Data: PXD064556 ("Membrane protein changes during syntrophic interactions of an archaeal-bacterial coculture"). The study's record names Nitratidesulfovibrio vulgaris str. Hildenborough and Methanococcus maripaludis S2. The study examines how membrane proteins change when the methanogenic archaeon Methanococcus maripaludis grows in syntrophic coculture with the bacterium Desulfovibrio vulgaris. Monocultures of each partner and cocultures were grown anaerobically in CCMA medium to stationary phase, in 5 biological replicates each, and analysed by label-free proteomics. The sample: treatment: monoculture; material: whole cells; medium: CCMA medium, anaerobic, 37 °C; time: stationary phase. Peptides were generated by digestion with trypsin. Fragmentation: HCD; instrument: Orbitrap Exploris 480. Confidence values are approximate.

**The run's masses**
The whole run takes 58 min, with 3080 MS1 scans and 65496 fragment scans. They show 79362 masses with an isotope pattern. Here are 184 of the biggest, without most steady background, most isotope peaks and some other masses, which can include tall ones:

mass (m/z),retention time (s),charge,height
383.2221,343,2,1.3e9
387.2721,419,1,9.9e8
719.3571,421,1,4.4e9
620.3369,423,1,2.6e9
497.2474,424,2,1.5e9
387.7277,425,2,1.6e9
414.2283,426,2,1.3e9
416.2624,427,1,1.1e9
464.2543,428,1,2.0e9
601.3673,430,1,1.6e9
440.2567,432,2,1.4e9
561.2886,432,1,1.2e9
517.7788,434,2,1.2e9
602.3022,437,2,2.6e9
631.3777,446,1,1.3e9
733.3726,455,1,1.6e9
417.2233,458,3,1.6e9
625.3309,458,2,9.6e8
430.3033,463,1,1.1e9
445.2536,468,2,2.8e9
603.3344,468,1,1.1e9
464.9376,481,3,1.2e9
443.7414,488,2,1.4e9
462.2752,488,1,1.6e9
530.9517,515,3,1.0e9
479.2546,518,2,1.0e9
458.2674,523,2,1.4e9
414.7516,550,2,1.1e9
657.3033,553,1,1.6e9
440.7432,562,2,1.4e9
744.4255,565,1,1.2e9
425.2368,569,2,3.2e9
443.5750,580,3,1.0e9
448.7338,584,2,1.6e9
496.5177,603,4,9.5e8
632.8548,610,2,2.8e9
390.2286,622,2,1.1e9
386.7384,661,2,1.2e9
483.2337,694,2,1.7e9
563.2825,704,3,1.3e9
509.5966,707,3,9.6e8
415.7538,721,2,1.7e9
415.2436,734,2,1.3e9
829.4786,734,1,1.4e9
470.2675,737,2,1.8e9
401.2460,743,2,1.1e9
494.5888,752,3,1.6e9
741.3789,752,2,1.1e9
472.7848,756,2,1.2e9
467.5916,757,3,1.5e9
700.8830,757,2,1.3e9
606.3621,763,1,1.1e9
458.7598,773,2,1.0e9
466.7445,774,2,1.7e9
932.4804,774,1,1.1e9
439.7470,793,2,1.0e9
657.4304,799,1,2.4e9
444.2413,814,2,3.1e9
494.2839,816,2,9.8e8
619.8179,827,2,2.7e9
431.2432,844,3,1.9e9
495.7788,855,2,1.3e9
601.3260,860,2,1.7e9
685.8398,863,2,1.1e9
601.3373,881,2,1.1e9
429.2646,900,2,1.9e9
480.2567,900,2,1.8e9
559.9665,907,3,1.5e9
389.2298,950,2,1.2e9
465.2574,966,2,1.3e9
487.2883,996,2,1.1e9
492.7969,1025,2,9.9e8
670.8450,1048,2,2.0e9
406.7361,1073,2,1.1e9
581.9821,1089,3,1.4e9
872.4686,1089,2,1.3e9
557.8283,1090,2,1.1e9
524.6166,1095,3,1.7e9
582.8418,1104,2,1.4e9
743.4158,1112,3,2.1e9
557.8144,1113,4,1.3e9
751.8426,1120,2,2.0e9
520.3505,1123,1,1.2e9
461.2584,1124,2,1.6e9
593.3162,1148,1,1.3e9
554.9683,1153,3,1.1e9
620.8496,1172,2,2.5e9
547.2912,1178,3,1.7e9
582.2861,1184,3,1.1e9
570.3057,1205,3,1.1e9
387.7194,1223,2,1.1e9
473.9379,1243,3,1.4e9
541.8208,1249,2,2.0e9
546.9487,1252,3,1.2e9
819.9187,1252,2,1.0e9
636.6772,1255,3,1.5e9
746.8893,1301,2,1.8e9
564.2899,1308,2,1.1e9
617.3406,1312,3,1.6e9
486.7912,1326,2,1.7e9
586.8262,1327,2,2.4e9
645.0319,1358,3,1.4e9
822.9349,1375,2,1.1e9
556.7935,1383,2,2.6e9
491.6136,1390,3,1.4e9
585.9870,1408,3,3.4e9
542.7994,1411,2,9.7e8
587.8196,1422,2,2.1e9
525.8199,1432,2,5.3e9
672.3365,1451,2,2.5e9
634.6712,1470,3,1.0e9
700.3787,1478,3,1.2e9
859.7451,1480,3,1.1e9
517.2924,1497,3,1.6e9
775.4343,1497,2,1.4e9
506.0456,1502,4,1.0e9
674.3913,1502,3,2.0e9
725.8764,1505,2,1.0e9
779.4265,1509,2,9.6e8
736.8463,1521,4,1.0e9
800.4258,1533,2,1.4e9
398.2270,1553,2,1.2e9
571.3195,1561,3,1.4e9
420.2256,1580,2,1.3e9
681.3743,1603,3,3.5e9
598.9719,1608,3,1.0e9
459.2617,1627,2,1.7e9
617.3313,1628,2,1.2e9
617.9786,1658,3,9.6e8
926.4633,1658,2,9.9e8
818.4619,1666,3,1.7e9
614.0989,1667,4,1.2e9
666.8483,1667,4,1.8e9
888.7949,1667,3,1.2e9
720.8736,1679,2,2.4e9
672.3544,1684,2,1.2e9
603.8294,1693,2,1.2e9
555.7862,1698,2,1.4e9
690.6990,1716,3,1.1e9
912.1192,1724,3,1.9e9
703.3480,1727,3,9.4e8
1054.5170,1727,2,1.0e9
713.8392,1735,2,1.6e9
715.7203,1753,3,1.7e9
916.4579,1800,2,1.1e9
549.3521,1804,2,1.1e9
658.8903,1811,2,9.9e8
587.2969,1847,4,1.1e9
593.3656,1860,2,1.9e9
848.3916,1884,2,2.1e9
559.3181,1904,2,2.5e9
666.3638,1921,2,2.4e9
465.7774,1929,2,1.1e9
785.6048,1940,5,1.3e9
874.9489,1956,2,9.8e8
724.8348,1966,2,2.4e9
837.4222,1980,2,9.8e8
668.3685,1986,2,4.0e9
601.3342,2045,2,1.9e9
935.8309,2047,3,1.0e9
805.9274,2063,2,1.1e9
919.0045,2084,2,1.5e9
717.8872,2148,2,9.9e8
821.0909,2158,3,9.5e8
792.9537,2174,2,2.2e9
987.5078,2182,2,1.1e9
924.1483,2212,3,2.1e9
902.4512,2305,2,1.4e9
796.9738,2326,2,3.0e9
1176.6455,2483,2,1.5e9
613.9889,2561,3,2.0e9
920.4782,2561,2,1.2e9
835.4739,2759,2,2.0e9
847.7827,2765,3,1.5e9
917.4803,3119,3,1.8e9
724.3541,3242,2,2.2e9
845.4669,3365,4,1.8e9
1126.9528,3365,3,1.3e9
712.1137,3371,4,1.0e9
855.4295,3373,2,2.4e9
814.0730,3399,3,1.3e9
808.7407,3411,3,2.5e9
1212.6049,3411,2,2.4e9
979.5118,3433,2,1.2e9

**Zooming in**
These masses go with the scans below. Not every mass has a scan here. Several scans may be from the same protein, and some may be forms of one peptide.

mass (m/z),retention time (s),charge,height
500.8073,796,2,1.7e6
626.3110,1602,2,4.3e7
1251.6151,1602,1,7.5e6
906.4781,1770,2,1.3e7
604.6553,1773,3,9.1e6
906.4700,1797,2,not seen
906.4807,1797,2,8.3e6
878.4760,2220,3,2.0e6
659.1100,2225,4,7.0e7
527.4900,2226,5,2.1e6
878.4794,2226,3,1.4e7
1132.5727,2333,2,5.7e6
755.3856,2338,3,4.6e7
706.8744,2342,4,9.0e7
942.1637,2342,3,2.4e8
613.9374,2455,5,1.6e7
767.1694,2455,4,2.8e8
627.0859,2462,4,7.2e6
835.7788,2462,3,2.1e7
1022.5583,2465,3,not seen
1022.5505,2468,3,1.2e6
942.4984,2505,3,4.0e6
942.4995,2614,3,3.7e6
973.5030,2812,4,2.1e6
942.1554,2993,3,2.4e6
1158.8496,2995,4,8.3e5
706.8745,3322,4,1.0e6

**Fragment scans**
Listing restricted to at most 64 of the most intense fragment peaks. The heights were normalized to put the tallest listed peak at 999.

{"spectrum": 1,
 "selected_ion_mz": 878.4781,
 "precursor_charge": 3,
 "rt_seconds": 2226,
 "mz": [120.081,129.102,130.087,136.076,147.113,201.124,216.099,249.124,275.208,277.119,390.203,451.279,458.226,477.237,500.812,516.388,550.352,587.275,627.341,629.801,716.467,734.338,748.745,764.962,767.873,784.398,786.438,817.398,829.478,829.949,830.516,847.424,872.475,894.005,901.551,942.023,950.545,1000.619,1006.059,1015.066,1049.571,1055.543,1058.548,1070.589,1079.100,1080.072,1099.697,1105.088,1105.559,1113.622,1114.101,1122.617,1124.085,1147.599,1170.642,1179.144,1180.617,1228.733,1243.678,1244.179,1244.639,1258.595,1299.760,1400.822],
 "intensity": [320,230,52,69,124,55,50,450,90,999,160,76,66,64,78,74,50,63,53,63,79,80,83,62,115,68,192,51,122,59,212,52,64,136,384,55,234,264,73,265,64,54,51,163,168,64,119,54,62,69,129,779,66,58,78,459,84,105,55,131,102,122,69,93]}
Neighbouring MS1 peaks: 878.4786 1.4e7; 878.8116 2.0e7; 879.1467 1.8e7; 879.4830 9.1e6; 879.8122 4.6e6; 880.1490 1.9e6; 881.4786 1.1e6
Candidate sequences:
- FEISQELEEKTAEVVANAEKIKK	almost certain, 99%
Fragment annotation: 120.081: imm. F, 129.102: y(1)-18, 130.087: y(1)-17, 147.113: y(1), 201.124: internal IS, 216.099: internal SQ, 249.124: a(2), 275.208: y(2), 277.119: b(2), 390.203: b(3), 451.279: y(8)^2+, 458.226: internal EISQ, 477.237: b(4), 500.812: y(9)^2+, 516.388: y(4), 550.352: y(10)^2+, 716.467: y(6), 734.338: b(6), 748.745: y(20)^3+, 764.962: y(14)^2+, 767.873: b(13)^2+, 786.438: y(21)^3+, 817.398: b(14)^2+, 829.478: y(15)^2+, 830.516: y(7), 847.424: b(7), 872.475: parent-18^3+, 894.005: y(16)^2+, 901.551: y(8), 942.023: y(17)-17^2+, 950.545: y(17)^2+, 1000.619: y(9), 1006.059: y(18)-18^2+, 1015.066: y(18)^2+, 1070.589: y(19)-17^2+, 1079.100: y(19)^2+, 1099.697: y(10), 1113.622: y(20)-18^2+, 1114.101: y(20)-17^2+, 1122.617: y(20)^2+, 1170.642: y(21)-17^2+, 1179.144: y(21)^2+, 1228.733: y(11), 1243.678: y(22)^2+, 1244.179: y(22)^2+ 13C, 1299.760: y(12), 1400.822: y(13)

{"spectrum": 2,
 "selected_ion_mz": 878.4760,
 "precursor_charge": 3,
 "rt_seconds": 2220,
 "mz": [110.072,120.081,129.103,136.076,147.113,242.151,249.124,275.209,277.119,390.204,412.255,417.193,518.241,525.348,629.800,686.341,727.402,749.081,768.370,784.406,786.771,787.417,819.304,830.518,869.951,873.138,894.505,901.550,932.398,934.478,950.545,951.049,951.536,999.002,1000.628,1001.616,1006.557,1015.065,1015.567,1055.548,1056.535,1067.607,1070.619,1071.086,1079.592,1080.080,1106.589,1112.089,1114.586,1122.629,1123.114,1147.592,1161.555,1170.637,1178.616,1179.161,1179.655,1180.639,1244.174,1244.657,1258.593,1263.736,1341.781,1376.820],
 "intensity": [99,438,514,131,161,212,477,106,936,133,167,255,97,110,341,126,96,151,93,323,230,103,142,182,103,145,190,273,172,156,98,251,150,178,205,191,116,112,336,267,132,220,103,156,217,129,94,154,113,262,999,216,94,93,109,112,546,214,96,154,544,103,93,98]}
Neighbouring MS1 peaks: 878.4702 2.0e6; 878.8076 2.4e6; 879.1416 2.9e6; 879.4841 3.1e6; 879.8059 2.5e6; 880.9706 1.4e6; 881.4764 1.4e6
Same precursor as scan 1 and at about the same time. Recurring here: scan 1's y(1), y(2), y(7), y(8), y(9), y(17)^2+, y(18)^2+ and y(21)^2+.
Candidate sequences:
- FEISQELEEKTAEVVANAEKIKK	highly likely, 90%
Fragment annotation: 120.081: imm. F, 129.103: y(1)-18, 147.113: y(1), 249.124: a(2), 275.209: y(2), 277.119: b(2), 390.204: b(3), 830.518: y(7), 901.550: y(8), 950.545: y(17)^2+, 1000.628: y(9), 1006.557: y(18)-17^2+, 1015.065: y(18)^2+, 1170.637: y(21)-17^2+, 1179.161: y(21)^2+, 1244.174: b(22)^2+

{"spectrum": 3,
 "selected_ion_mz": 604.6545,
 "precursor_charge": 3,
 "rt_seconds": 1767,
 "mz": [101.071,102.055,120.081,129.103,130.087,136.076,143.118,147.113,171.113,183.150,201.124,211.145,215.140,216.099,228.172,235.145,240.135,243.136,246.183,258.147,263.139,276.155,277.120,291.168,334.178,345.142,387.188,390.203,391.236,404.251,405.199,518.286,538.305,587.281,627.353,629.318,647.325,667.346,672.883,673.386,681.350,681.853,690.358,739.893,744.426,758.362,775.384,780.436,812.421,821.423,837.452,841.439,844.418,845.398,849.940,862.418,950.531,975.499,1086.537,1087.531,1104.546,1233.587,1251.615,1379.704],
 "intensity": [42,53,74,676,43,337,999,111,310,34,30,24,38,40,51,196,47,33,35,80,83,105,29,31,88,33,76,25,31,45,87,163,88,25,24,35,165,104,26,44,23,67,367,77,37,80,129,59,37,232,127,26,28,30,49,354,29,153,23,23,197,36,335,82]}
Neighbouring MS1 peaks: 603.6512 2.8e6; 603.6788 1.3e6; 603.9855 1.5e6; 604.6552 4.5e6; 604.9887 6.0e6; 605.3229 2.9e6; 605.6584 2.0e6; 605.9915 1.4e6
Candidate sequences:
- AVYVKFEISQELEEK	almost certain, 99%
Fragment annotation: 101.071: imm. Q, 102.055: imm. E, 120.081: imm. F, 129.103: y(1)-18, 130.087: y(1)-17, 136.076: imm. Y, 143.118: a(2), 147.113: y(1), 171.113: b(2), 201.124: internal IS, 215.140: internal EI-28, 216.099: internal SQ, 228.172: internal VK, 235.145: internal VY-28, 243.136: internal EI, 258.147: y(2)-18, 263.139: internal VY, 276.155: y(2), 277.120: internal FE, 334.178: b(3), 345.142: internal SQE, 387.188: y(3)-18, 390.203: internal FEI, 391.236: internal YVK, 405.199: y(3), 518.286: y(4), 538.305: internal YVKF, 629.318: y(5)-18, 647.325: y(5), 681.350: y(11)-18^2+, 690.358: y(11)^2+, 739.893: y(12)^2+, 758.362: y(6)-17, 775.384: y(6), 812.421: y(13)-18^2+, 821.423: y(13)^2+, 837.452: b(7), 845.398: y(7)-17, 862.418: y(7), 950.531: b(8), 975.499: y(8), 1086.537: y(9)-18, 1087.531: y(9)-18 13C, 1104.546: y(9), 1251.615: y(10), 1379.704: y(11)

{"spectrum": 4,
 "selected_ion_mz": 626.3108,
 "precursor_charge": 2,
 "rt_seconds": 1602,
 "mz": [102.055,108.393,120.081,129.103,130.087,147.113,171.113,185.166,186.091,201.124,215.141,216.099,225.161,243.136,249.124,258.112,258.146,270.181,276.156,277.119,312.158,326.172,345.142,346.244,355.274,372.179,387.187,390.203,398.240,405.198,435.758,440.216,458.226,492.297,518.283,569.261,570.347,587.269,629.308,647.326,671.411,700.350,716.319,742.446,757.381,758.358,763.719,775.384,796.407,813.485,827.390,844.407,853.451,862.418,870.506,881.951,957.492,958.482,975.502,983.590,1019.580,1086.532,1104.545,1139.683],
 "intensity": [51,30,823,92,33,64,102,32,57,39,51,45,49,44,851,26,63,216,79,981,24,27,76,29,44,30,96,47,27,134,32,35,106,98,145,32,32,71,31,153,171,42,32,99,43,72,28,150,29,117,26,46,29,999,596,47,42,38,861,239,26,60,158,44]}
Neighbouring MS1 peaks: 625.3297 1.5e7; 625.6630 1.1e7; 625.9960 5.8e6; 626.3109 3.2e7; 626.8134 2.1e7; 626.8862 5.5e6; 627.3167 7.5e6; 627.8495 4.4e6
Compared with scan 3, the neutral mass is about 560.33 Da lighter. Shared peaks include that scan's y(2), y(3), y(4), y(5), y(6), y(7), y(8) and y(9). Shifted by that mass: that scan's b(7) to 277.119 (b(2) here), b(8) to 390.203 (b(3) here).
Candidate sequences:
- FEISQELEEK	almost certain, 99%
Fragment annotation: 102.055: imm. E, 120.081: imm. F, 129.103: y(1)-18, 130.087: y(1)-17, 147.113: y(1), 201.124: internal IS, 215.141: internal EI-28, 216.099: internal SQ, 243.136: internal EI, 249.124: a(2), 258.146: y(2)-18, 276.156: y(2), 277.119: b(2), 345.142: internal SQE, 372.179: internal ELE, 387.187: y(3)-18, 390.203: b(3), 405.198: y(3), 458.226: internal EISQ, 518.283: y(4), 647.326: y(5), 757.381: y(6)-18, 758.358: y(6)-17, 775.384: y(6), 844.407: y(7)-18, 862.418: y(7), 957.492: y(8)-18, 958.482: y(8)-17, 975.502: y(8), 1086.532: y(9)-18, 1104.545: y(9)

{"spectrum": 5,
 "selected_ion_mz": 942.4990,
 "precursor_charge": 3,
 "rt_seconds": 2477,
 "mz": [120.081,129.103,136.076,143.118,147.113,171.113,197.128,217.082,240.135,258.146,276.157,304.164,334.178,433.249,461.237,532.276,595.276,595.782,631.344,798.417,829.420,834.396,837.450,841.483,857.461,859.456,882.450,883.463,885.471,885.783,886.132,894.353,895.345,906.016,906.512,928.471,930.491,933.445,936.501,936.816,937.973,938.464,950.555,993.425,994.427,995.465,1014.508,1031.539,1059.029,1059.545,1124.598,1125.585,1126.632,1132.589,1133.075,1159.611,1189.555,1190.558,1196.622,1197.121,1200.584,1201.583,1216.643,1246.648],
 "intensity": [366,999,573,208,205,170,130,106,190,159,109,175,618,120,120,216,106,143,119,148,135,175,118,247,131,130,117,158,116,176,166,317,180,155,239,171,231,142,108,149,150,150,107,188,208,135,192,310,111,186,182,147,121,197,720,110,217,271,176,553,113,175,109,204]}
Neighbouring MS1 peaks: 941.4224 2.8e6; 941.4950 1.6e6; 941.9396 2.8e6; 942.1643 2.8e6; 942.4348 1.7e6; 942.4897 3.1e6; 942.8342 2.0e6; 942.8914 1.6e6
Candidate sequences:
- AVYVKFEISQELEEKTAEVVANAEK via the M+1 peak	highly likely, 85%
- something else	less likely, 15%
Fragment annotation: 120.081: imm. F, 129.103: y(1)-18, 136.076: imm. Y, 143.118: a(2), 147.113: y(1), 171.113: b(2), 258.146: y(2)-18, 276.157: y(2), 334.178: b(3), 433.249: b(4), 461.237: y(4), 532.276: y(5), 631.344: y(6), 837.450: b(7), 859.456: y(8), 930.491: y(9), 937.973: y(17)^2+, 1014.508: y(10)-17, 1031.539: y(10), 1059.029: y(19)^2+, 1196.622: y(21)^2+, 1197.121: y(21)^2+ 13C

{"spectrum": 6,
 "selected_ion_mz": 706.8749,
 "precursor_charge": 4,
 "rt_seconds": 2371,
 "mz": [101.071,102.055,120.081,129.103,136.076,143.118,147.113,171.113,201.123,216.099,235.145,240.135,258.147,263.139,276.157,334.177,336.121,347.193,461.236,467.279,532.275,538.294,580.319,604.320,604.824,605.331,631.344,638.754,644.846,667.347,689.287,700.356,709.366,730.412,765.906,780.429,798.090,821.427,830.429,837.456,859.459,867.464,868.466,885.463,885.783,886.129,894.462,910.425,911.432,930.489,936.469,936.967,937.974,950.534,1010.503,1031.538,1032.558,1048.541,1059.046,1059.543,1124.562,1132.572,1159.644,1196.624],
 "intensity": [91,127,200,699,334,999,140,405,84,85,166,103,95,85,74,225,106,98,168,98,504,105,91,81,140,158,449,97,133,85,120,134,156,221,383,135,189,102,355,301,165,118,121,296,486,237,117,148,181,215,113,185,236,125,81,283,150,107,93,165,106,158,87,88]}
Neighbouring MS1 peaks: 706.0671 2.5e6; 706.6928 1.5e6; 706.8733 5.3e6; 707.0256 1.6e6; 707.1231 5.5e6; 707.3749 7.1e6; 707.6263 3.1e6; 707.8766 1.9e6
Compared with scan 3, the neutral mass is about 1012.53 Da heavier. Shared peaks include that scan's b(2), b(3), b(7), b(8), y(1) and y(2). Shifted by that mass, divided by the ion's charge: scan 3's y(11)^2+ to 1196.624 (y(21)^2+ here).
Candidate sequences:
- AVYVKFEISQELEEKTAEVVANAEK	almost certain, 99%
Fragment annotation: 101.071: imm. Q, 102.055: imm. E, 120.081: imm. F, 129.103: y(1)-18, 136.076: imm. Y, 143.118: a(2), 147.113: y(1), 171.113: b(2), 201.123: internal IS, 216.099: internal SQ, 235.145: internal VY-28, 258.147: y(2)-18, 263.139: internal VY, 276.157: y(2), 334.177: b(3), 347.193: y(3), 461.236: y(4), 532.275: y(5), 580.319: y(11)^2+, 631.344: y(6), 644.846: y(12)^2+, 700.356: y(13)-18^2+, 709.366: y(13)^2+, 730.412: y(7), 765.906: y(14)^2+, 798.090: y(21)^3+, 821.427: y(15)-18^2+, 830.429: y(15)^2+, 837.456: b(7), 859.459: y(8), 885.463: y(23)^3+, 894.462: y(16)^2+, 930.489: y(9), 937.974: y(17)^2+, 950.534: b(8), 1031.538: y(10), 1059.046: y(19)^2+, 1059.543: y(19)^2+ 13C, 1132.572: y(20)^2+, 1159.644: y(11), 1196.624: y(21)^2+

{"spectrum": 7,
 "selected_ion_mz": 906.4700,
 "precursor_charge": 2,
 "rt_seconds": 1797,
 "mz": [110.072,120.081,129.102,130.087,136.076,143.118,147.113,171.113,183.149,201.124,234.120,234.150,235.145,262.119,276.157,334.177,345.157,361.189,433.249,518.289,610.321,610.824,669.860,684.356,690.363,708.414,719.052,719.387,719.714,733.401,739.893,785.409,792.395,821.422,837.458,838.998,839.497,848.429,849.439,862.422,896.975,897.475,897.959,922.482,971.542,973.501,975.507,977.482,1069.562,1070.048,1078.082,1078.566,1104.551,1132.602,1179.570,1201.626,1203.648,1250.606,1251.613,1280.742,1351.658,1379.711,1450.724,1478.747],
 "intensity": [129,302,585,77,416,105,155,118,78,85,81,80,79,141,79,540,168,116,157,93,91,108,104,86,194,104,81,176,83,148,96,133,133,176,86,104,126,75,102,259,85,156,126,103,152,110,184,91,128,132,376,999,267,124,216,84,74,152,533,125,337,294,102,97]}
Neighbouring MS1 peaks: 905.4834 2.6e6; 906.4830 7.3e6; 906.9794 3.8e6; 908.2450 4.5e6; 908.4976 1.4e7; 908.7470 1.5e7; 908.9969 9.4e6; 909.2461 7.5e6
The same neutral mass as scan 3, in a different charge state and at about the same time. The peaks in common include scan 3's y(7), y(8), y(9), y(10), y(11), y(11)^2+, y(12)^2+ and y(13)^2+.
Candidate sequences:
- AVYVKFEISQELEEK	highly likely, 90%
Fragment annotation: 120.081: imm. F, 129.102: y(1)-18, 130.087: y(1)-17, 136.076: imm. Y, 143.118: a(2), 147.113: y(1), 171.113: b(2), 201.124: internal IS, 276.157: y(2), 334.177: b(3), 433.249: b(4), 518.289: y(4), 690.363: y(11)^2+, 708.414: b(6), 739.893: y(12)^2+, 821.422: y(13)^2+, 837.458: b(7), 862.422: y(7), 897.475: parent-18^2+, 897.959: parent-17^2+, 975.507: y(8), 1104.551: y(9), 1251.613: y(10), 1379.711: y(11)

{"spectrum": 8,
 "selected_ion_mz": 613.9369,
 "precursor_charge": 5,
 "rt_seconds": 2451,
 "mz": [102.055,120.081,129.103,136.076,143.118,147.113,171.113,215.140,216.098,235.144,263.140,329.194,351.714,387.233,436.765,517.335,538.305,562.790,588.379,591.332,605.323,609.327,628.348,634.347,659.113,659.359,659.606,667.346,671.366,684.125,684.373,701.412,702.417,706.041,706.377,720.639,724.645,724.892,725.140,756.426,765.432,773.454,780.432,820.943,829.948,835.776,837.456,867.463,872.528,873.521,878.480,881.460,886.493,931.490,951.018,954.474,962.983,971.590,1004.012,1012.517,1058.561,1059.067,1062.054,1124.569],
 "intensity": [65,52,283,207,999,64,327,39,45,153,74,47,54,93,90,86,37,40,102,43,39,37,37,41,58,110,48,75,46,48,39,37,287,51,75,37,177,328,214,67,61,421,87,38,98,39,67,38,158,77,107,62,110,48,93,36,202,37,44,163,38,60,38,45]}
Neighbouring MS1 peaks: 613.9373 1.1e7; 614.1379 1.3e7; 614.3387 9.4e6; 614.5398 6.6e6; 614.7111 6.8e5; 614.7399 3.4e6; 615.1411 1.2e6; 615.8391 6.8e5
Against scan 6, this peptide measures about 241.18 Da heavier. Recurring here: scan 6's b(2), b(7) and y(1). Shifted by that mass: that scan's y(2) to 517.335 (y(4) here), y(3) to 588.379 (y(5) here), y(4) to 702.417 (y(6) here), y(5) to 773.454 (y(7) here), y(6) to 872.528 (y(8) here).
Candidate sequences:
- AVYVKFEISQELEEKTAEVVANAEKIK	almost certain, 99%
Fragment annotation: 102.055: imm. E, 120.081: imm. F, 129.103: y(1)-18, 136.076: imm. Y, 143.118: a(2), 147.113: y(1), 171.113: b(2), 216.098: internal SQ, 235.144: internal VY-28, 263.140: internal VY, 351.714: y(6)^2+, 387.233: y(7)^2+, 436.765: y(8)^2+, 517.335: y(4), 538.305: internal YVKF, 588.379: y(5), 591.332: y(16)^3+, 628.348: y(12)-17^2+, 634.347: y(17)^3+, 702.417: y(6), 706.041: y(19)^3+, 706.377: y(19)^3+ 13C, 756.426: y(7)-17, 765.432: y(14)^2+, 773.454: y(7), 820.943: y(15)-18^2+, 829.948: y(15)^2+, 835.776: y(22)^3+, 837.456: b(7), 872.528: y(8), 878.480: y(23)^3+, 886.493: y(16)^2+, 951.018: y(17)^2+, 971.590: y(9), 1058.561: y(19)^2+, 1059.067: y(19)^2+ 13C

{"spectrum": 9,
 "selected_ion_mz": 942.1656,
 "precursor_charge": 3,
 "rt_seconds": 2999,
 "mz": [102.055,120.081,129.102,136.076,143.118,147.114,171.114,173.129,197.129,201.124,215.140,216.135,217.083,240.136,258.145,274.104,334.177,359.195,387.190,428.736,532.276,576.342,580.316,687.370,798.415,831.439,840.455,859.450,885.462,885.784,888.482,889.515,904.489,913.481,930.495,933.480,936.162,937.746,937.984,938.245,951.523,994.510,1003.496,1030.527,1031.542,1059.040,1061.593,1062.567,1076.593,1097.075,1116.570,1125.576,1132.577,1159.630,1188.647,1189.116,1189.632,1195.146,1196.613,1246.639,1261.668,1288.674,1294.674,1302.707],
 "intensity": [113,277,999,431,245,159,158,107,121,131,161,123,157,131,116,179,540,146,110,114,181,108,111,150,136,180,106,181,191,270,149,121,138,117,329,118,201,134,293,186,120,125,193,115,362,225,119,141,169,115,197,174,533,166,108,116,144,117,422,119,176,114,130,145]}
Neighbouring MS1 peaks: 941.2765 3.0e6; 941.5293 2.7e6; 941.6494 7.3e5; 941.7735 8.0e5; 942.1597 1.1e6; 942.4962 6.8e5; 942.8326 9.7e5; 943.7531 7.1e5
Same neutral mass as scan 6, at another charge, but 10 min later. Shared peaks include scan 6's y(9), y(10), y(11), y(11)^2+, y(17)^2+, y(19)^2+, y(20)^2+ and y(21)^2+.
Candidate sequences:
- AVYVKFEISQELEEKTAEVVANAEK	almost certain, 99%
Fragment annotation: 102.055: imm. E, 120.081: imm. F, 129.102: y(1)-18, 136.076: imm. Y, 143.118: a(2), 147.114: y(1), 171.114: b(2), 173.129: internal IS-28, 201.124: internal IS, 258.145: y(2)-18, 334.177: b(3), 359.195: internal EKT, 387.190: internal EEK, 532.276: y(5), 580.316: y(11)^2+, 859.450: y(8), 885.462: y(16)-18^2+, 913.481: y(9)-17, 930.495: y(9), 936.162: parent-18^3+, 937.984: y(17)^2+, 994.510: y(18)^2+, 1031.542: y(10), 1059.040: y(19)^2+, 1132.577: y(20)^2+, 1159.630: y(11), 1196.613: y(21)^2+, 1288.674: y(12), 1294.674: b(11)

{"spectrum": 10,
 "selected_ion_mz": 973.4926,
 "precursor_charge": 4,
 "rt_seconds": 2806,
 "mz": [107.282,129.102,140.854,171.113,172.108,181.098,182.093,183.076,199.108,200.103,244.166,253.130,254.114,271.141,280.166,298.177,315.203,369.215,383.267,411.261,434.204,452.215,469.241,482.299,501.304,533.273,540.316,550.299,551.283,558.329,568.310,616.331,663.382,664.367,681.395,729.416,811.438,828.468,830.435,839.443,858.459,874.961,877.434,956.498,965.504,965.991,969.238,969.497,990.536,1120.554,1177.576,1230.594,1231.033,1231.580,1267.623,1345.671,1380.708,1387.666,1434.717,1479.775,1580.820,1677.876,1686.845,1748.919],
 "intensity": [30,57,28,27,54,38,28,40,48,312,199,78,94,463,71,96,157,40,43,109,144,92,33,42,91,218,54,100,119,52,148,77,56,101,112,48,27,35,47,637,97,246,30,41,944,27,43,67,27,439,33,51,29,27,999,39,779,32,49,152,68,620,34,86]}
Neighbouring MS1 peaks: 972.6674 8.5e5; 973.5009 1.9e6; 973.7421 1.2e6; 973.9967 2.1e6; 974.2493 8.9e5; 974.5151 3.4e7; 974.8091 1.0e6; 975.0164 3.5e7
Candidate sequences: unidentified

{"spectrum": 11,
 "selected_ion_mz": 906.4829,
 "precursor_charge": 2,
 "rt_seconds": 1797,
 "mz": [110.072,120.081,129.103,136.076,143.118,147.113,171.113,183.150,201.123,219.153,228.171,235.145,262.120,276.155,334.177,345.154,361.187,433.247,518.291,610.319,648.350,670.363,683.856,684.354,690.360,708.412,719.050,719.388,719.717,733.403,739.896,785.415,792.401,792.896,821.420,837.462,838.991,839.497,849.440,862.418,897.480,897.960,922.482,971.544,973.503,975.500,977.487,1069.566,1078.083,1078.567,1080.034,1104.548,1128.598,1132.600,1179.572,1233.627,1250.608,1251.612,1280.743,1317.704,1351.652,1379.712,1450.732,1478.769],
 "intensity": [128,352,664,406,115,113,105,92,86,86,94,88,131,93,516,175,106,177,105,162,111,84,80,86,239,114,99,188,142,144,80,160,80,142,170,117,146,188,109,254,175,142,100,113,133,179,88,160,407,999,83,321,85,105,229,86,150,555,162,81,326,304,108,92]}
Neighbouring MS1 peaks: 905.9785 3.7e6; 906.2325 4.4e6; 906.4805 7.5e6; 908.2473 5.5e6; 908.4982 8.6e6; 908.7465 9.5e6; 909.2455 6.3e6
The same neutral mass as scan 3, in a different charge state. Recurring here: that scan's y(7), y(8), y(9), y(10), y(11), y(11)^2+, y(12)^2+ and y(13)^2+.
Candidate sequences:
- AVYVKFEISQELEEK	almost certain, 99%
Fragment annotation: 120.081: imm. F, 129.103: y(1)-18, 136.076: imm. Y, 143.118: a(2), 147.113: y(1), 171.113: b(2), 201.123: internal IS, 228.171: internal VK, 276.155: y(2), 334.177: b(3), 433.247: b(4), 518.291: y(4), 690.360: y(11)^2+, 708.412: b(6), 739.896: y(12)^2+, 821.420: y(13)^2+, 837.462: b(7), 862.418: y(7), 897.480: parent-18^2+, 897.960: parent-17^2+, 975.500: y(8), 1104.548: y(9), 1251.612: y(10), 1379.712: y(11), 1478.769: y(12)

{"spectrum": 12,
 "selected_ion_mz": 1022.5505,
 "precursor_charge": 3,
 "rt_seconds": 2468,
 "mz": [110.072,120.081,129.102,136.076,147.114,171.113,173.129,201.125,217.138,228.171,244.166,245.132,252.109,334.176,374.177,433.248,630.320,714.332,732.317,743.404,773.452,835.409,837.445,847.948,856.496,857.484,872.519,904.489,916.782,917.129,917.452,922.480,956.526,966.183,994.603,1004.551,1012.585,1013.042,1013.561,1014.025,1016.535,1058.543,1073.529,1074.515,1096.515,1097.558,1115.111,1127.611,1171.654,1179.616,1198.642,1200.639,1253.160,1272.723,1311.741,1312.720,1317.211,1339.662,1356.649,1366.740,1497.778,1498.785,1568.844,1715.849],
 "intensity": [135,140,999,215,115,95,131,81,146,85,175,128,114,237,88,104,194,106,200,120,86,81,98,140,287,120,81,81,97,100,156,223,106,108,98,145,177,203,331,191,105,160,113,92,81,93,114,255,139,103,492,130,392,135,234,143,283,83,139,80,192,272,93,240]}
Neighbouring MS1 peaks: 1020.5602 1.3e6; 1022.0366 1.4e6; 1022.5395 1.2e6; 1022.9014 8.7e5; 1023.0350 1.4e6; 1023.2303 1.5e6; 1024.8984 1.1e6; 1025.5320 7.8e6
Same neutral mass as scan 8, in a different charge state and at about the same time. Shared peaks include scan 8's b(2), b(7), y(1), y(7), y(8) and y(19)^2+.
Candidate sequences:
- AVYVKFEISQELEEKTAEVVANAEKIK	almost certain, 99%
Fragment annotation: 120.081: imm. F, 129.102: y(1)-18, 136.076: imm. Y, 147.114: y(1), 171.113: b(2), 334.176: b(3), 433.248: b(4), 773.452: y(7), 837.445: b(7), 872.519: y(8), 1016.535: parent-18^3+, 1058.543: y(19)^2+, 1097.558: b(19)^2+, 1115.111: y(20)^2+, 1171.654: y(11), 1179.616: y(21)^2+, 1253.160: y(22)^2+, 1272.723: y(12), 1317.211: y(23)^2+, 1339.662: b(24)^2+, 1366.740: y(24)^2+, 1497.778: y(26)^2+
Probably co-isolated: MLETAGEIADGVLINASNPK [z=2] - 244.166: y(2), 245.132: b(2), 374.177: b(3), 630.320: y(6), 743.404: y(7), 1012.585: y(10), 1127.611: y(11), 1198.642: y(12)

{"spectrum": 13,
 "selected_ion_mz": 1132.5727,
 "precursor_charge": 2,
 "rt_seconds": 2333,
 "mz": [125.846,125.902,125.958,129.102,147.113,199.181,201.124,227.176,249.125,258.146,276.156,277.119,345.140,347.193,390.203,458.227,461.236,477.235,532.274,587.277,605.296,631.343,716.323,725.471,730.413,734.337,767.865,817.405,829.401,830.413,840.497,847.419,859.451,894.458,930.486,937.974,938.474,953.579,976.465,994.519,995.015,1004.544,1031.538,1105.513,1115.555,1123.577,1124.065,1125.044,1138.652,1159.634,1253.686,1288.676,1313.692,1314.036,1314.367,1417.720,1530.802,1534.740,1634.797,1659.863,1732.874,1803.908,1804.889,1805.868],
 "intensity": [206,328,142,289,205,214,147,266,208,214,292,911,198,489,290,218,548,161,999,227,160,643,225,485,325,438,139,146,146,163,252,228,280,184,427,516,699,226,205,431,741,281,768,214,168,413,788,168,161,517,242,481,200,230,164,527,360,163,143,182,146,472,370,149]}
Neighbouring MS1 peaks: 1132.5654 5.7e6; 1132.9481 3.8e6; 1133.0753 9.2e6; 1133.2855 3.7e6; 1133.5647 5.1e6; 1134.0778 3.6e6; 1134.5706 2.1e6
Compared with scan 2, the neutral mass is about 369.28 Da lighter. Recurring here: scan 2's b(2), b(3) and y(1). Shifted by that mass, divided by the ion's charge: that scan's y(7) to 461.236 (y(4) here), y(8) to 532.274 (y(5) here), y(9) to 631.343 (y(6) here), y(21)^2+ to 994.519 (y(18)^2+ here).
Candidate sequences:
- FEISQELEEKTAEVVANAEK	almost certain, 99%
Fragment annotation: 129.102: y(1)-18, 147.113: y(1), 201.124: internal IS, 249.125: a(2), 258.146: y(2)-18, 276.156: y(2), 277.119: b(2), 345.140: internal SQE, 347.193: y(3), 390.203: b(3), 458.227: internal EISQ, 461.236: y(4), 477.235: b(4), 532.274: y(5), 605.296: b(5), 631.343: y(6), 716.323: b(6)-18, 730.413: y(7), 734.337: b(6), 767.865: b(13)^2+, 817.405: b(14)^2+, 847.419: b(7), 859.451: y(8), 894.458: y(16)^2+, 930.486: y(9), 937.974: y(17)^2+, 938.474: y(17)^2+ 13C, 976.465: b(8), 994.519: y(18)^2+, 995.015: y(18)^2+ 13C, 1031.538: y(10), 1105.513: b(9), 1124.065: parent-17^2+, 1159.634: y(11), 1288.676: y(12), 1417.720: y(13), 1530.802: y(14), 1534.740: b(13), 1659.863: y(15), 1732.874: b(15), 1803.908: b(16)

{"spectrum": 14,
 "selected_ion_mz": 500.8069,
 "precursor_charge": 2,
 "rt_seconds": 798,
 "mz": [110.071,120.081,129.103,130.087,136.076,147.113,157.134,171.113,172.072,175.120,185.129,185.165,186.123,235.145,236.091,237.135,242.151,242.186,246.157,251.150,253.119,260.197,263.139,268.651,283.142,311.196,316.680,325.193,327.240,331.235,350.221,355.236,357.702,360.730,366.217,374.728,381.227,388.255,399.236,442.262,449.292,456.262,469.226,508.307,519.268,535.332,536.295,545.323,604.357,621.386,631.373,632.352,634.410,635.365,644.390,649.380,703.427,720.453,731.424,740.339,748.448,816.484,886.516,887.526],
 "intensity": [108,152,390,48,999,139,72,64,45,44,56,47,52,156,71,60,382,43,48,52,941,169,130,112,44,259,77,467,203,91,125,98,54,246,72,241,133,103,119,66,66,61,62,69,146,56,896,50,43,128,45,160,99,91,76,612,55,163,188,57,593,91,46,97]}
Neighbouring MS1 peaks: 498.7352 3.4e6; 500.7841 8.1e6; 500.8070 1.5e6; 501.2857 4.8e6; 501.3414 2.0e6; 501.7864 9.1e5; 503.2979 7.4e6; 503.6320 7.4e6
Candidate sequences:
- KLAEEIGIK	less likely, 30%
- LAEEIGIKK	less likely, 25%
- IAITDGGLIK	less likely, 20%
- something else	less likely, 25%
More than one peptide fits the precursor and some of the fragments.
Fragment annotation (best match): 129.103: y(1)-18, 130.087: y(1)-17, 147.113: y(1), 242.186: b(2), 260.197: y(2), 442.262: b(4)

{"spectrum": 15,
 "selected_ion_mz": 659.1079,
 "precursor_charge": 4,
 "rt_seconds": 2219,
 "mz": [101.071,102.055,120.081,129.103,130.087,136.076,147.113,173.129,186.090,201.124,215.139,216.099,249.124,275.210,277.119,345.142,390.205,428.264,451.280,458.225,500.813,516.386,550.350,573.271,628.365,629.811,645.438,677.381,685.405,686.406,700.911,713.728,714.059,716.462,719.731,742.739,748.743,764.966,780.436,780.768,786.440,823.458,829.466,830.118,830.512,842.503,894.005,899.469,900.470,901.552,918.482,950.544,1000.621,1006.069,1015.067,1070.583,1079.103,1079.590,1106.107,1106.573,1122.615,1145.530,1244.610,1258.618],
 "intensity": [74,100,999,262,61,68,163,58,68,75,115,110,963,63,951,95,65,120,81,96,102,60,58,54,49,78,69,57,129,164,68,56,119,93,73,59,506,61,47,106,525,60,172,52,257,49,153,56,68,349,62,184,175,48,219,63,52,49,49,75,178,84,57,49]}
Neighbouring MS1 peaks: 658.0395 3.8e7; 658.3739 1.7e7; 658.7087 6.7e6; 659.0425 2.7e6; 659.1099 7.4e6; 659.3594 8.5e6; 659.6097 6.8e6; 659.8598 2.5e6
Same neutral mass as scan 2, in a different charge state and at about the same time. Shared peaks include that scan's b(3), y(1), y(2), y(7), y(8), y(9), y(17)^2+ and y(18)^2+.
Candidate sequences:
- FEISQELEEKTAEVVANAEKIKK	almost certain, 99%
Fragment annotation: 101.071: imm. Q, 102.055: imm. E, 120.081: imm. F, 129.103: y(1)-18, 130.087: y(1)-17, 147.113: y(1), 173.129: internal IS-28, 201.124: internal IS, 216.099: internal SQ, 249.124: a(2), 275.210: y(2), 277.119: b(2), 345.142: internal SQE, 390.205: b(3), 451.280: y(8)^2+, 458.225: internal EISQ, 500.813: y(9)^2+, 516.386: y(4), 550.350: y(10)^2+, 645.438: y(5), 700.911: y(13)^2+, 716.462: y(6), 719.731: y(19)^3+, 748.743: y(20)^3+, 764.966: y(14)^2+, 786.440: y(21)^3+, 830.512: y(7), 894.005: y(16)^2+, 901.552: y(8), 950.544: y(17)^2+, 1000.621: y(9), 1006.069: y(18)-18^2+, 1015.067: y(18)^2+, 1070.583: y(19)-17^2+, 1079.103: y(19)^2+, 1122.615: y(20)^2+

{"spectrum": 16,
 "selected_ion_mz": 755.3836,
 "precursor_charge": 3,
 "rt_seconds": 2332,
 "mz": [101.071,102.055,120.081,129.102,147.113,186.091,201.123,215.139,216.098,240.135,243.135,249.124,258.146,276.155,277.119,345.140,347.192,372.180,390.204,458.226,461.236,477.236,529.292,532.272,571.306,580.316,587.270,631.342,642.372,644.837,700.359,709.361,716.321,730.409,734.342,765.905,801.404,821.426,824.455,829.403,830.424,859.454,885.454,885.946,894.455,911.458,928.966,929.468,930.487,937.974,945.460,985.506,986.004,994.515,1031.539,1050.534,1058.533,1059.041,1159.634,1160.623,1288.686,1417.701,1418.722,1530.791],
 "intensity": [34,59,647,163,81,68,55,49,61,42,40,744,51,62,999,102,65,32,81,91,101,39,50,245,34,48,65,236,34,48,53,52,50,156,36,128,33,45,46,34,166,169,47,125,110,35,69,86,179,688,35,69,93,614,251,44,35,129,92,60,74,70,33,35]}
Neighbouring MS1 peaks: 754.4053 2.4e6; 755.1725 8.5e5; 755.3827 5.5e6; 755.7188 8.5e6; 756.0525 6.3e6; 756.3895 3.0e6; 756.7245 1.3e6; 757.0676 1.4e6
Same neutral mass as scan 13, at another charge and at about the same time. Recurring here: scan 13's y(9), y(10), y(11), y(12), y(14), y(16)^2+, y(17)^2+ and y(18)^2+.
Candidate sequences:
- FEISQELEEKTAEVVANAEK	almost certain, 99%
Fragment annotation: 101.071: imm. Q, 102.055: imm. E, 120.081: imm. F, 129.102: y(1)-18, 147.113: y(1), 201.123: internal IS, 215.139: internal EI-28, 216.098: internal SQ, 243.135: internal EI, 249.124: a(2), 258.146: y(2)-18, 276.155: y(2), 277.119: b(2), 345.140: internal SQE, 347.192: y(3), 372.180: internal ELE, 390.204: b(3), 458.226: internal EISQ, 461.236: y(4), 477.236: b(4), 532.272: y(5), 580.316: y(11)^2+, 631.342: y(6), 644.837: y(12)^2+, 700.359: y(13)-18^2+, 709.361: y(13)^2+, 716.321: b(6)-18, 730.409: y(7), 734.342: b(6), 765.905: y(14)^2+, 821.426: y(15)-18^2+, 829.403: b(7)-18, 830.424: y(15)^2+, 859.454: y(8), 885.454: y(16)-18^2+, 885.946: y(16)-17^2+, 894.455: y(16)^2+, 928.966: y(17)-18^2+, 929.468: y(17)-17^2+, 930.487: y(9), 937.974: y(17)^2+, 985.506: y(18)-18^2+, 986.004: y(18)-18^2+ 13C, 994.515: y(18)^2+, 1031.539: y(10), 1050.534: y(19)-17^2+, 1059.041: y(19)^2+, 1159.634: y(11), 1288.686: y(12), 1530.791: y(14)

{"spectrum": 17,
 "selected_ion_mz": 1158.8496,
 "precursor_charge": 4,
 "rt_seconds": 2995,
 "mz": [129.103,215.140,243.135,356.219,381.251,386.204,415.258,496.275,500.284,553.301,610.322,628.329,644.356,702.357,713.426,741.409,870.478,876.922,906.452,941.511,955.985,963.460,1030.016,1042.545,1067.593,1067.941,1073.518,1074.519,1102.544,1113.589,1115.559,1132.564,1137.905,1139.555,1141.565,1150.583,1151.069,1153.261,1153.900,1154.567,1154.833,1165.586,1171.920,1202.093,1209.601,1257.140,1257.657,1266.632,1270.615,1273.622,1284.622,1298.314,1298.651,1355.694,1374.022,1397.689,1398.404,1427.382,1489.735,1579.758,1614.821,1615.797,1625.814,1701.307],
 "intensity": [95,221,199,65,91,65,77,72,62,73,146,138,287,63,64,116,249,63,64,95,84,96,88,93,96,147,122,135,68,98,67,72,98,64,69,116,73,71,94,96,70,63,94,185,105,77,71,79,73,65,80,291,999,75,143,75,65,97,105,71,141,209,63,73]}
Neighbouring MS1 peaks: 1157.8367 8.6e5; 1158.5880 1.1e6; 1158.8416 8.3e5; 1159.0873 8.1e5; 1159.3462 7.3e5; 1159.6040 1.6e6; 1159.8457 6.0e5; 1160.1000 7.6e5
Candidate sequences: not identified

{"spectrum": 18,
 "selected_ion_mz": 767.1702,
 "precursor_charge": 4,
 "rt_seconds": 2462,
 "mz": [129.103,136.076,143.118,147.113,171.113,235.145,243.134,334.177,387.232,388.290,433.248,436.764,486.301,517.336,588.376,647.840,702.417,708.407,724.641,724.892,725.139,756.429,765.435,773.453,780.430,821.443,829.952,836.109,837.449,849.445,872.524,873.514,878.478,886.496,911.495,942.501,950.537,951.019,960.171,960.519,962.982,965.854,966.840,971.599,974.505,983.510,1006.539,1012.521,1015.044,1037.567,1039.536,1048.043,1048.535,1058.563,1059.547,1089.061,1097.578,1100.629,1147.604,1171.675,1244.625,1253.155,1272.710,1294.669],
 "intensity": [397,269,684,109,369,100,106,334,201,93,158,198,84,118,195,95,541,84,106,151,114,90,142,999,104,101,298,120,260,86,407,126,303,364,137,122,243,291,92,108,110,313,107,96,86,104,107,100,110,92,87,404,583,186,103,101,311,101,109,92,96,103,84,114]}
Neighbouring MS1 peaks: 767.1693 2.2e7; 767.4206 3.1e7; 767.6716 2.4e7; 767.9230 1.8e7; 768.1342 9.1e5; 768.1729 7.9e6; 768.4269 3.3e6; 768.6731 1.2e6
Same neutral mass as scan 8, in a different charge state and at about the same time. The peaks in common include that scan's y(8)^2+, y(9), y(14)^2+, y(15)^2+, y(16)^2+, y(17)^2+, y(19)^2+ and y(23)^3+.
Candidate sequences:
- AVYVKFEISQELEEKTAEVVANAEKIK	almost certain, 99%
Fragment annotation: 129.103: y(1)-18, 136.076: imm. Y, 143.118: a(2), 147.113: y(1), 171.113: b(2), 243.134: internal EI, 334.177: b(3), 387.232: y(7)^2+, 388.290: y(3), 433.248: b(4), 436.764: y(8)^2+, 486.301: y(9)^2+, 517.336: y(4), 588.376: y(5), 647.840: b(11)^2+, 702.417: y(6), 708.407: b(6), 724.641: y(25)^4+, 724.892: y(25)^4+ 13C, 725.139: y(25)^4+ 13C2, 756.429: y(7)-17, 765.435: y(14)^2+, 773.453: y(7), 821.443: y(15)-17^2+, 829.952: y(15)^2+, 837.449: b(7), 872.524: y(8), 878.478: y(23)^3+, 886.496: y(16)^2+, 911.495: y(24)^3+, 942.501: y(17)-17^2+, 950.537: b(8), 951.019: y(17)^2+, 965.854: y(25)^3+, 971.599: y(9), 974.505: b(17)-18^2+, 983.510: b(17)^2+, 1006.539: y(18)-17^2+, 1015.044: y(18)^2+, 1037.567: b(9), 1039.536: b(18)-17^2+, 1048.043: b(18)^2+, 1058.563: y(19)^2+, 1089.061: b(19)-17^2+, 1097.578: b(19)^2+, 1100.629: y(10), 1147.604: b(10)-18, 1171.675: y(11), 1253.155: y(22)^2+, 1272.710: y(12), 1294.669: b(11)

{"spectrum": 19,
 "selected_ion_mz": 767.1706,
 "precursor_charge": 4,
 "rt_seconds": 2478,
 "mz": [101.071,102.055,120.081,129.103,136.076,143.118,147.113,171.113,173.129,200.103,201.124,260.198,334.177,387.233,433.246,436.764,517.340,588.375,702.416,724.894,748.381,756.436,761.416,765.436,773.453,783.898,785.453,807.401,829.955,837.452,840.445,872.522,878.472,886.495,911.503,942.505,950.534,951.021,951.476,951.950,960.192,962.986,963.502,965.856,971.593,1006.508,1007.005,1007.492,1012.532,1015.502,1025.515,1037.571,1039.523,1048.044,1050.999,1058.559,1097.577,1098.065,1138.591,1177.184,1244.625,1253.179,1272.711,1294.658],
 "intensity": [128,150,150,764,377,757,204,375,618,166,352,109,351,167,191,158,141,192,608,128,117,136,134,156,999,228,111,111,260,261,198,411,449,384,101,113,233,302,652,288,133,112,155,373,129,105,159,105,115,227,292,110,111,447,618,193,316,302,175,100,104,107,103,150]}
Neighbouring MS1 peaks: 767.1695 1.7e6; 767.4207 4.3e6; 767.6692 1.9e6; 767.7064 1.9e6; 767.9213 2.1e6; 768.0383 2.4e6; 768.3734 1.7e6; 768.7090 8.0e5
The same precursor as scan 18 and at about the same time. Shared peaks include that scan's y(15)^2+, y(16)^2+, y(17)^2+, y(19)^2+, y(22)^2+, y(23)^3+, y(24)^3+ and y(25)^3+.
Candidate sequences:
- AVYVKFEISQELEEKTAEVVANAEKIK	almost certain, 99%
Fragment annotation: 101.071: imm. Q, 102.055: imm. E, 120.081: imm. F, 129.103: y(1)-18, 136.076: imm. Y, 143.118: a(2), 147.113: y(1), 171.113: b(2), 173.129: internal IS-28, 201.124: internal IS, 260.198: y(2), 334.177: b(3), 387.233: y(7)^2+, 433.246: b(4), 436.764: y(8)^2+, 517.340: y(4), 588.375: y(5), 702.416: y(6), 756.436: y(7)-17, 765.436: y(14)^2+, 773.453: y(7), 829.955: y(15)^2+, 837.452: b(7), 872.522: y(8), 878.472: y(23)^3+, 886.495: y(16)^2+, 911.503: y(24)^3+, 942.505: y(17)-17^2+, 950.534: b(8), 951.021: y(17)^2+, 965.856: y(25)^3+, 971.593: y(9), 1037.571: b(9), 1039.523: b(18)-17^2+, 1048.044: b(18)^2+, 1058.559: y(19)^2+, 1097.577: b(19)^2+, 1138.591: b(20)-17^2+, 1253.179: y(22)^2+, 1272.711: y(12), 1294.658: b(11)

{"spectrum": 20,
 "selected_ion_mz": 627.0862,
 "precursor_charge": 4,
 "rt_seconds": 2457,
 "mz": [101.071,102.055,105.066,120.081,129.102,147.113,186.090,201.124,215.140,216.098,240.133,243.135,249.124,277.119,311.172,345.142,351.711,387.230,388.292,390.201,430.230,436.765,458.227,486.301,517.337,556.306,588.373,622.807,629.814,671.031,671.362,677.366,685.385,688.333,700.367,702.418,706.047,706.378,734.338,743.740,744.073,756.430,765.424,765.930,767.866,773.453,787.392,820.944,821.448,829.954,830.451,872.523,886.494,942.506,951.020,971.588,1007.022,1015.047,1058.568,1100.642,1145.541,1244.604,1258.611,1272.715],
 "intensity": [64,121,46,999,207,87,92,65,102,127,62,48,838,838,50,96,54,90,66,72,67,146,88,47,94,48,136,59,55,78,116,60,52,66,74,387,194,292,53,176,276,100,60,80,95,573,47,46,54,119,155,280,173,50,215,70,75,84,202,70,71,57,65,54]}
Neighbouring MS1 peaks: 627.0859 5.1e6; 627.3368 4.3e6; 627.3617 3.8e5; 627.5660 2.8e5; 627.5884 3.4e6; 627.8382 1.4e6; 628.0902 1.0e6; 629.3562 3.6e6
Relative to scan 15, this peptide measures about 128.09 Da lighter. Recurring here: that scan's b(2), b(3) and y(1). Moved by the same mass, divided by the ion's charge: that scan's y(4) to 388.292 (y(3) here), y(6) to 588.373 (y(5) here), y(7) to 702.418 (y(6) here), y(8) to 773.453 (y(7) here), y(8)^2+ to 387.230 (y(7)^2+ here).
Candidate sequences:
- FEISQELEEKTAEVVANAEKIK	almost certain, 99%
Fragment annotation: 101.071: imm. Q, 102.055: imm. E, 120.081: imm. F, 129.102: y(1)-18, 147.113: y(1), 201.124: internal IS, 215.140: internal EI-28, 216.098: internal SQ, 243.135: internal EI, 249.124: a(2), 277.119: b(2), 345.142: internal SQE, 351.711: y(6)^2+, 387.230: y(7)^2+, 388.292: y(3), 390.201: b(3), 430.230: internal EKTA, 436.765: y(8)^2+, 458.227: internal EISQ, 486.301: y(9)^2+, 517.337: y(4), 588.373: y(5), 685.385: y(6)-17, 702.418: y(6), 706.047: y(19)^3+, 706.378: y(19)^3+ 13C, 734.338: b(6), 743.740: y(20)^3+, 744.073: y(20)^3+ 13C, 756.430: y(7)-17, 765.424: y(14)^2+, 765.930: y(14)^2+ 13C, 767.866: b(13)^2+, 773.453: y(7), 820.944: y(15)-18^2+, 821.448: y(15)-17^2+, 829.954: y(15)^2+, 830.451: y(15)^2+ 13C, 872.523: y(8), 886.494: y(16)^2+, 942.506: y(17)-17^2+, 951.020: y(17)^2+, 971.588: y(9), 1015.047: y(18)^2+, 1058.568: y(19)^2+, 1100.642: y(10), 1272.715: y(12)

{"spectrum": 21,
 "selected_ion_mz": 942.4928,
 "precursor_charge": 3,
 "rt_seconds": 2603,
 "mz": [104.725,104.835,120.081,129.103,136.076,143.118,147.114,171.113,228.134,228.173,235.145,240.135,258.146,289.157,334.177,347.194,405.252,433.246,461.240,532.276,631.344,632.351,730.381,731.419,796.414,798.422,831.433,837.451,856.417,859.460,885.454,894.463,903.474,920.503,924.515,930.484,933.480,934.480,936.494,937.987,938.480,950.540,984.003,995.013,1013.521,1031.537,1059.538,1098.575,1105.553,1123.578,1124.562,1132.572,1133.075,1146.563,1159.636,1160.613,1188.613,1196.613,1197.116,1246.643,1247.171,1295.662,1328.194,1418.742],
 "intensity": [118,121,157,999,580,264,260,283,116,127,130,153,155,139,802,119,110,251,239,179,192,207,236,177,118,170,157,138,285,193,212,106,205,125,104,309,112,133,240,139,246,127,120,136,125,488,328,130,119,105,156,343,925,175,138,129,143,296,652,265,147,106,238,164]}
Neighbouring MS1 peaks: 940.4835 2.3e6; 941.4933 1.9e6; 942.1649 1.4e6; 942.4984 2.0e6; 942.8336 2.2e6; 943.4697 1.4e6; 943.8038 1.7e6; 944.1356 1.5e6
Relative to scan 9, this peptide measures about 0.98 Da heavier. The peaks in common include that scan's b(2), b(3), y(1), y(5), y(8), y(9), y(10) and y(11). Moved by the same mass, divided by the ion's charge: scan 9's b(11) to 1295.662, y(17)^2+ to 938.480, y(18)^2+ to 995.013, y(19)^2+ to 1059.538, y(20)^2+ to 1133.075.
Candidate sequences:
- AVYVKFEISQ[Deamidated]ELEEKTAEVVANAEK	highly likely, 85%
- something else	less likely, 15%
Fragment annotation: 120.081: imm. F, 129.103: y(1)-18, 136.076: imm. Y, 143.118: a(2), 147.114: y(1), 171.113: b(2), 228.173: internal VK, 258.146: y(2)-18, 334.177: b(3), 347.194: y(3), 405.252: a(4), 433.246: b(4), 461.240: y(4), 532.276: y(5), 631.344: y(6), 831.433: y(22)^3+, 837.451: b(7), 859.460: y(8), 930.484: y(9), 936.494: parent-18^3+, 938.480: y(17)^2+, 950.540: b(8), 984.003: b(17)^2+, 995.013: y(18)^2+, 1013.521: y(10)-18, 1031.537: y(10), 1059.538: y(19)^2+, 1124.562: y(20)-17^2+, 1133.075: y(20)^2+, 1159.636: y(11), 1188.613: y(21)-17^2+, 1197.116: y(21)^2+, 1246.643: y(22)^2+, 1295.662: b(11), 1328.194: y(23)^2+

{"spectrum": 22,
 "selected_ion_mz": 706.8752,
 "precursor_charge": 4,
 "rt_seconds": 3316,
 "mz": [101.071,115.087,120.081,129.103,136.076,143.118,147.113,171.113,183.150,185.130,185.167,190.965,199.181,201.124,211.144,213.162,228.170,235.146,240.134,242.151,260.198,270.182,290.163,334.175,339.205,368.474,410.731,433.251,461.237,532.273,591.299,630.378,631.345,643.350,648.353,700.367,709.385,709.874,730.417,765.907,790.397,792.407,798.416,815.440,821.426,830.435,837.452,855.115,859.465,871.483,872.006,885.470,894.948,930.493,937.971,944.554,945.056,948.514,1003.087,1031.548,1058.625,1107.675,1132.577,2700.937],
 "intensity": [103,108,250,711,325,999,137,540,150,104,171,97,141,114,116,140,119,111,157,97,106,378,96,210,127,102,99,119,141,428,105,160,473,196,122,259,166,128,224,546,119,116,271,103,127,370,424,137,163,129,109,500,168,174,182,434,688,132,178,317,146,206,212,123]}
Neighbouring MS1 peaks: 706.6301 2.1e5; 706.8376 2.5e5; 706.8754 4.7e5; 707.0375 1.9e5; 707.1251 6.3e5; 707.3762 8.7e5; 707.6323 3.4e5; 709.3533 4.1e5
The same precursor as scan 6, but 16 min later. Recurring here: scan 6's y(8), y(9), y(10), y(14)^2+, y(15)^2+, y(17)^2+, y(20)^2+ and y(23)^3+.
Candidate sequences:
- AVYVKFEISQELEEKTAEVVANAEK	almost certain, 99%
Fragment annotation: 101.071: imm. Q, 120.081: imm. F, 129.103: y(1)-18, 136.076: imm. Y, 143.118: a(2), 147.113: y(1), 171.113: b(2), 201.124: internal IS, 228.170: internal VK, 270.182: internal VVA, 334.175: b(3), 433.251: b(4), 461.237: y(4), 532.273: y(5), 631.345: y(6), 700.367: y(13)-18^2+, 730.417: y(7), 765.907: y(14)^2+, 821.426: y(15)-18^2+, 830.435: y(15)^2+, 837.452: b(7), 859.465: y(8), 885.470: y(23)^3+, 930.493: y(9), 937.971: y(17)^2+, 1031.548: y(10), 1132.577: y(20)^2+

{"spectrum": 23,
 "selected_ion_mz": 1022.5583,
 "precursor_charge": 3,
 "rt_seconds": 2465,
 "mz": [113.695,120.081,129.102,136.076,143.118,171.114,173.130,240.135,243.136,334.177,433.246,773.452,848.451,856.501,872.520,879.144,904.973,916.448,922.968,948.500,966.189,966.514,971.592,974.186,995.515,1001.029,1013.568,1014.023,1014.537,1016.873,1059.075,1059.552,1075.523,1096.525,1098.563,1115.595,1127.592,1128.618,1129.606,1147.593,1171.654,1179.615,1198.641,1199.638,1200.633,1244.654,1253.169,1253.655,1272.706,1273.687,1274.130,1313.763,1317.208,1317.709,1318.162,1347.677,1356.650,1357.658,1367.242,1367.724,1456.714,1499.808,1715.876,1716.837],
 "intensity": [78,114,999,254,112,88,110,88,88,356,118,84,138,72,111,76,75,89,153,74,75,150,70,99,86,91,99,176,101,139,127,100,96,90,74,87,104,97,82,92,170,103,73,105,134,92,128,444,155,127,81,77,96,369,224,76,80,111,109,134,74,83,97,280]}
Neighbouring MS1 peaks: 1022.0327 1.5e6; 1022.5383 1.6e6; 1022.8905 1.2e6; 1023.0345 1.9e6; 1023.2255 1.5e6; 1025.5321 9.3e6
The same neutral mass as scan 19, at another charge and at about the same time. Shared peaks include that scan's b(2), b(3), b(4), y(7), y(8), y(9), y(12) and y(22)^2+.
Candidate sequences:
- AVYVKFEISQELEEKTAEVVANAEKIK	highly likely, 90%
Fragment annotation: 120.081: imm. F, 129.102: y(1)-18, 136.076: imm. Y, 143.118: a(2), 171.114: b(2), 334.177: b(3), 433.246: b(4), 773.452: y(7), 872.520: y(8), 971.592: y(9), 1016.873: parent-17^3+, 1179.615: y(21)^2+, 1244.654: y(22)-17^2+, 1253.169: y(22)^2+, 1272.706: y(12), 1317.208: y(23)^2+

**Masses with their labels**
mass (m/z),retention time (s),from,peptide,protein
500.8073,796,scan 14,KLAEEIGIK (only a guess),-
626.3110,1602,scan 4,FEISQELEEK,rpl7ae
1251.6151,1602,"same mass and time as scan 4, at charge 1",FEISQELEEK,rpl7ae
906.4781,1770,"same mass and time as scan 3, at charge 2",AVYVKFEISQELEEK,rpl7ae
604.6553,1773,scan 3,AVYVKFEISQELEEK,rpl7ae
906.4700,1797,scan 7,AVYVKFEISQELEEK,rpl7ae
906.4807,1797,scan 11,AVYVKFEISQELEEK,rpl7ae
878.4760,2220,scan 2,FEISQELEEKTAEVVANAEKIKK,rpl7ae
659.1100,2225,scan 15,FEISQELEEKTAEVVANAEKIKK,rpl7ae
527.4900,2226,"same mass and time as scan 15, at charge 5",FEISQELEEKTAEVVANAEKIKK,rpl7ae
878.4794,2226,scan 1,FEISQELEEKTAEVVANAEKIKK,rpl7ae
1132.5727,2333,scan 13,FEISQELEEKTAEVVANAEK,rpl7ae
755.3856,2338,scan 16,FEISQELEEKTAEVVANAEK,rpl7ae
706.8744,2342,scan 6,AVYVKFEISQELEEKTAEVVANAEK,rpl7ae
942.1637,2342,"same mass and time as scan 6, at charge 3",AVYVKFEISQELEEKTAEVVANAEK,rpl7ae
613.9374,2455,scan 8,AVYVKFEISQELEEKTAEVVANAEKIK,rpl7ae
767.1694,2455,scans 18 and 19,AVYVKFEISQELEEKTAEVVANAEKIK,rpl7ae
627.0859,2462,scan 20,FEISQELEEKTAEVVANAEKIK,rpl7ae
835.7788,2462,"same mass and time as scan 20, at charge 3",FEISQELEEKTAEVVANAEKIK,rpl7ae
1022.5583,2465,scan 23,AVYVKFEISQELEEKTAEVVANAEKIK,rpl7ae
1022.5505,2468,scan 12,AVYVKFEISQELEEKTAEVVANAEKIK,rpl7ae
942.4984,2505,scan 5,AVYVKFEISQELEEKTAEVVANAEK via the M+1 peak,rpl7ae
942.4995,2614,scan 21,AVYVKFEISQ[Deamidated]ELEEKTAEVVANAEK,rpl7ae
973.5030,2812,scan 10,no label,-
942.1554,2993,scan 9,AVYVKFEISQELEEKTAEVVANAEK,rpl7ae
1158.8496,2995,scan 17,no label,-
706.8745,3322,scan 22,AVYVKFEISQELEEKTAEVVANAEK,rpl7ae

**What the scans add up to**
- Scans 1, 2, 3, 4, 5, 6, 7, 8, 9, 11, 12, 13, 15, 16, 18, 19, 20, 21, 22 and 23: 7 peptides of Large ribosomal subunit protein eL8 (rpl7ae, P62426). These scans cover residues 2-29 of its 117 residues.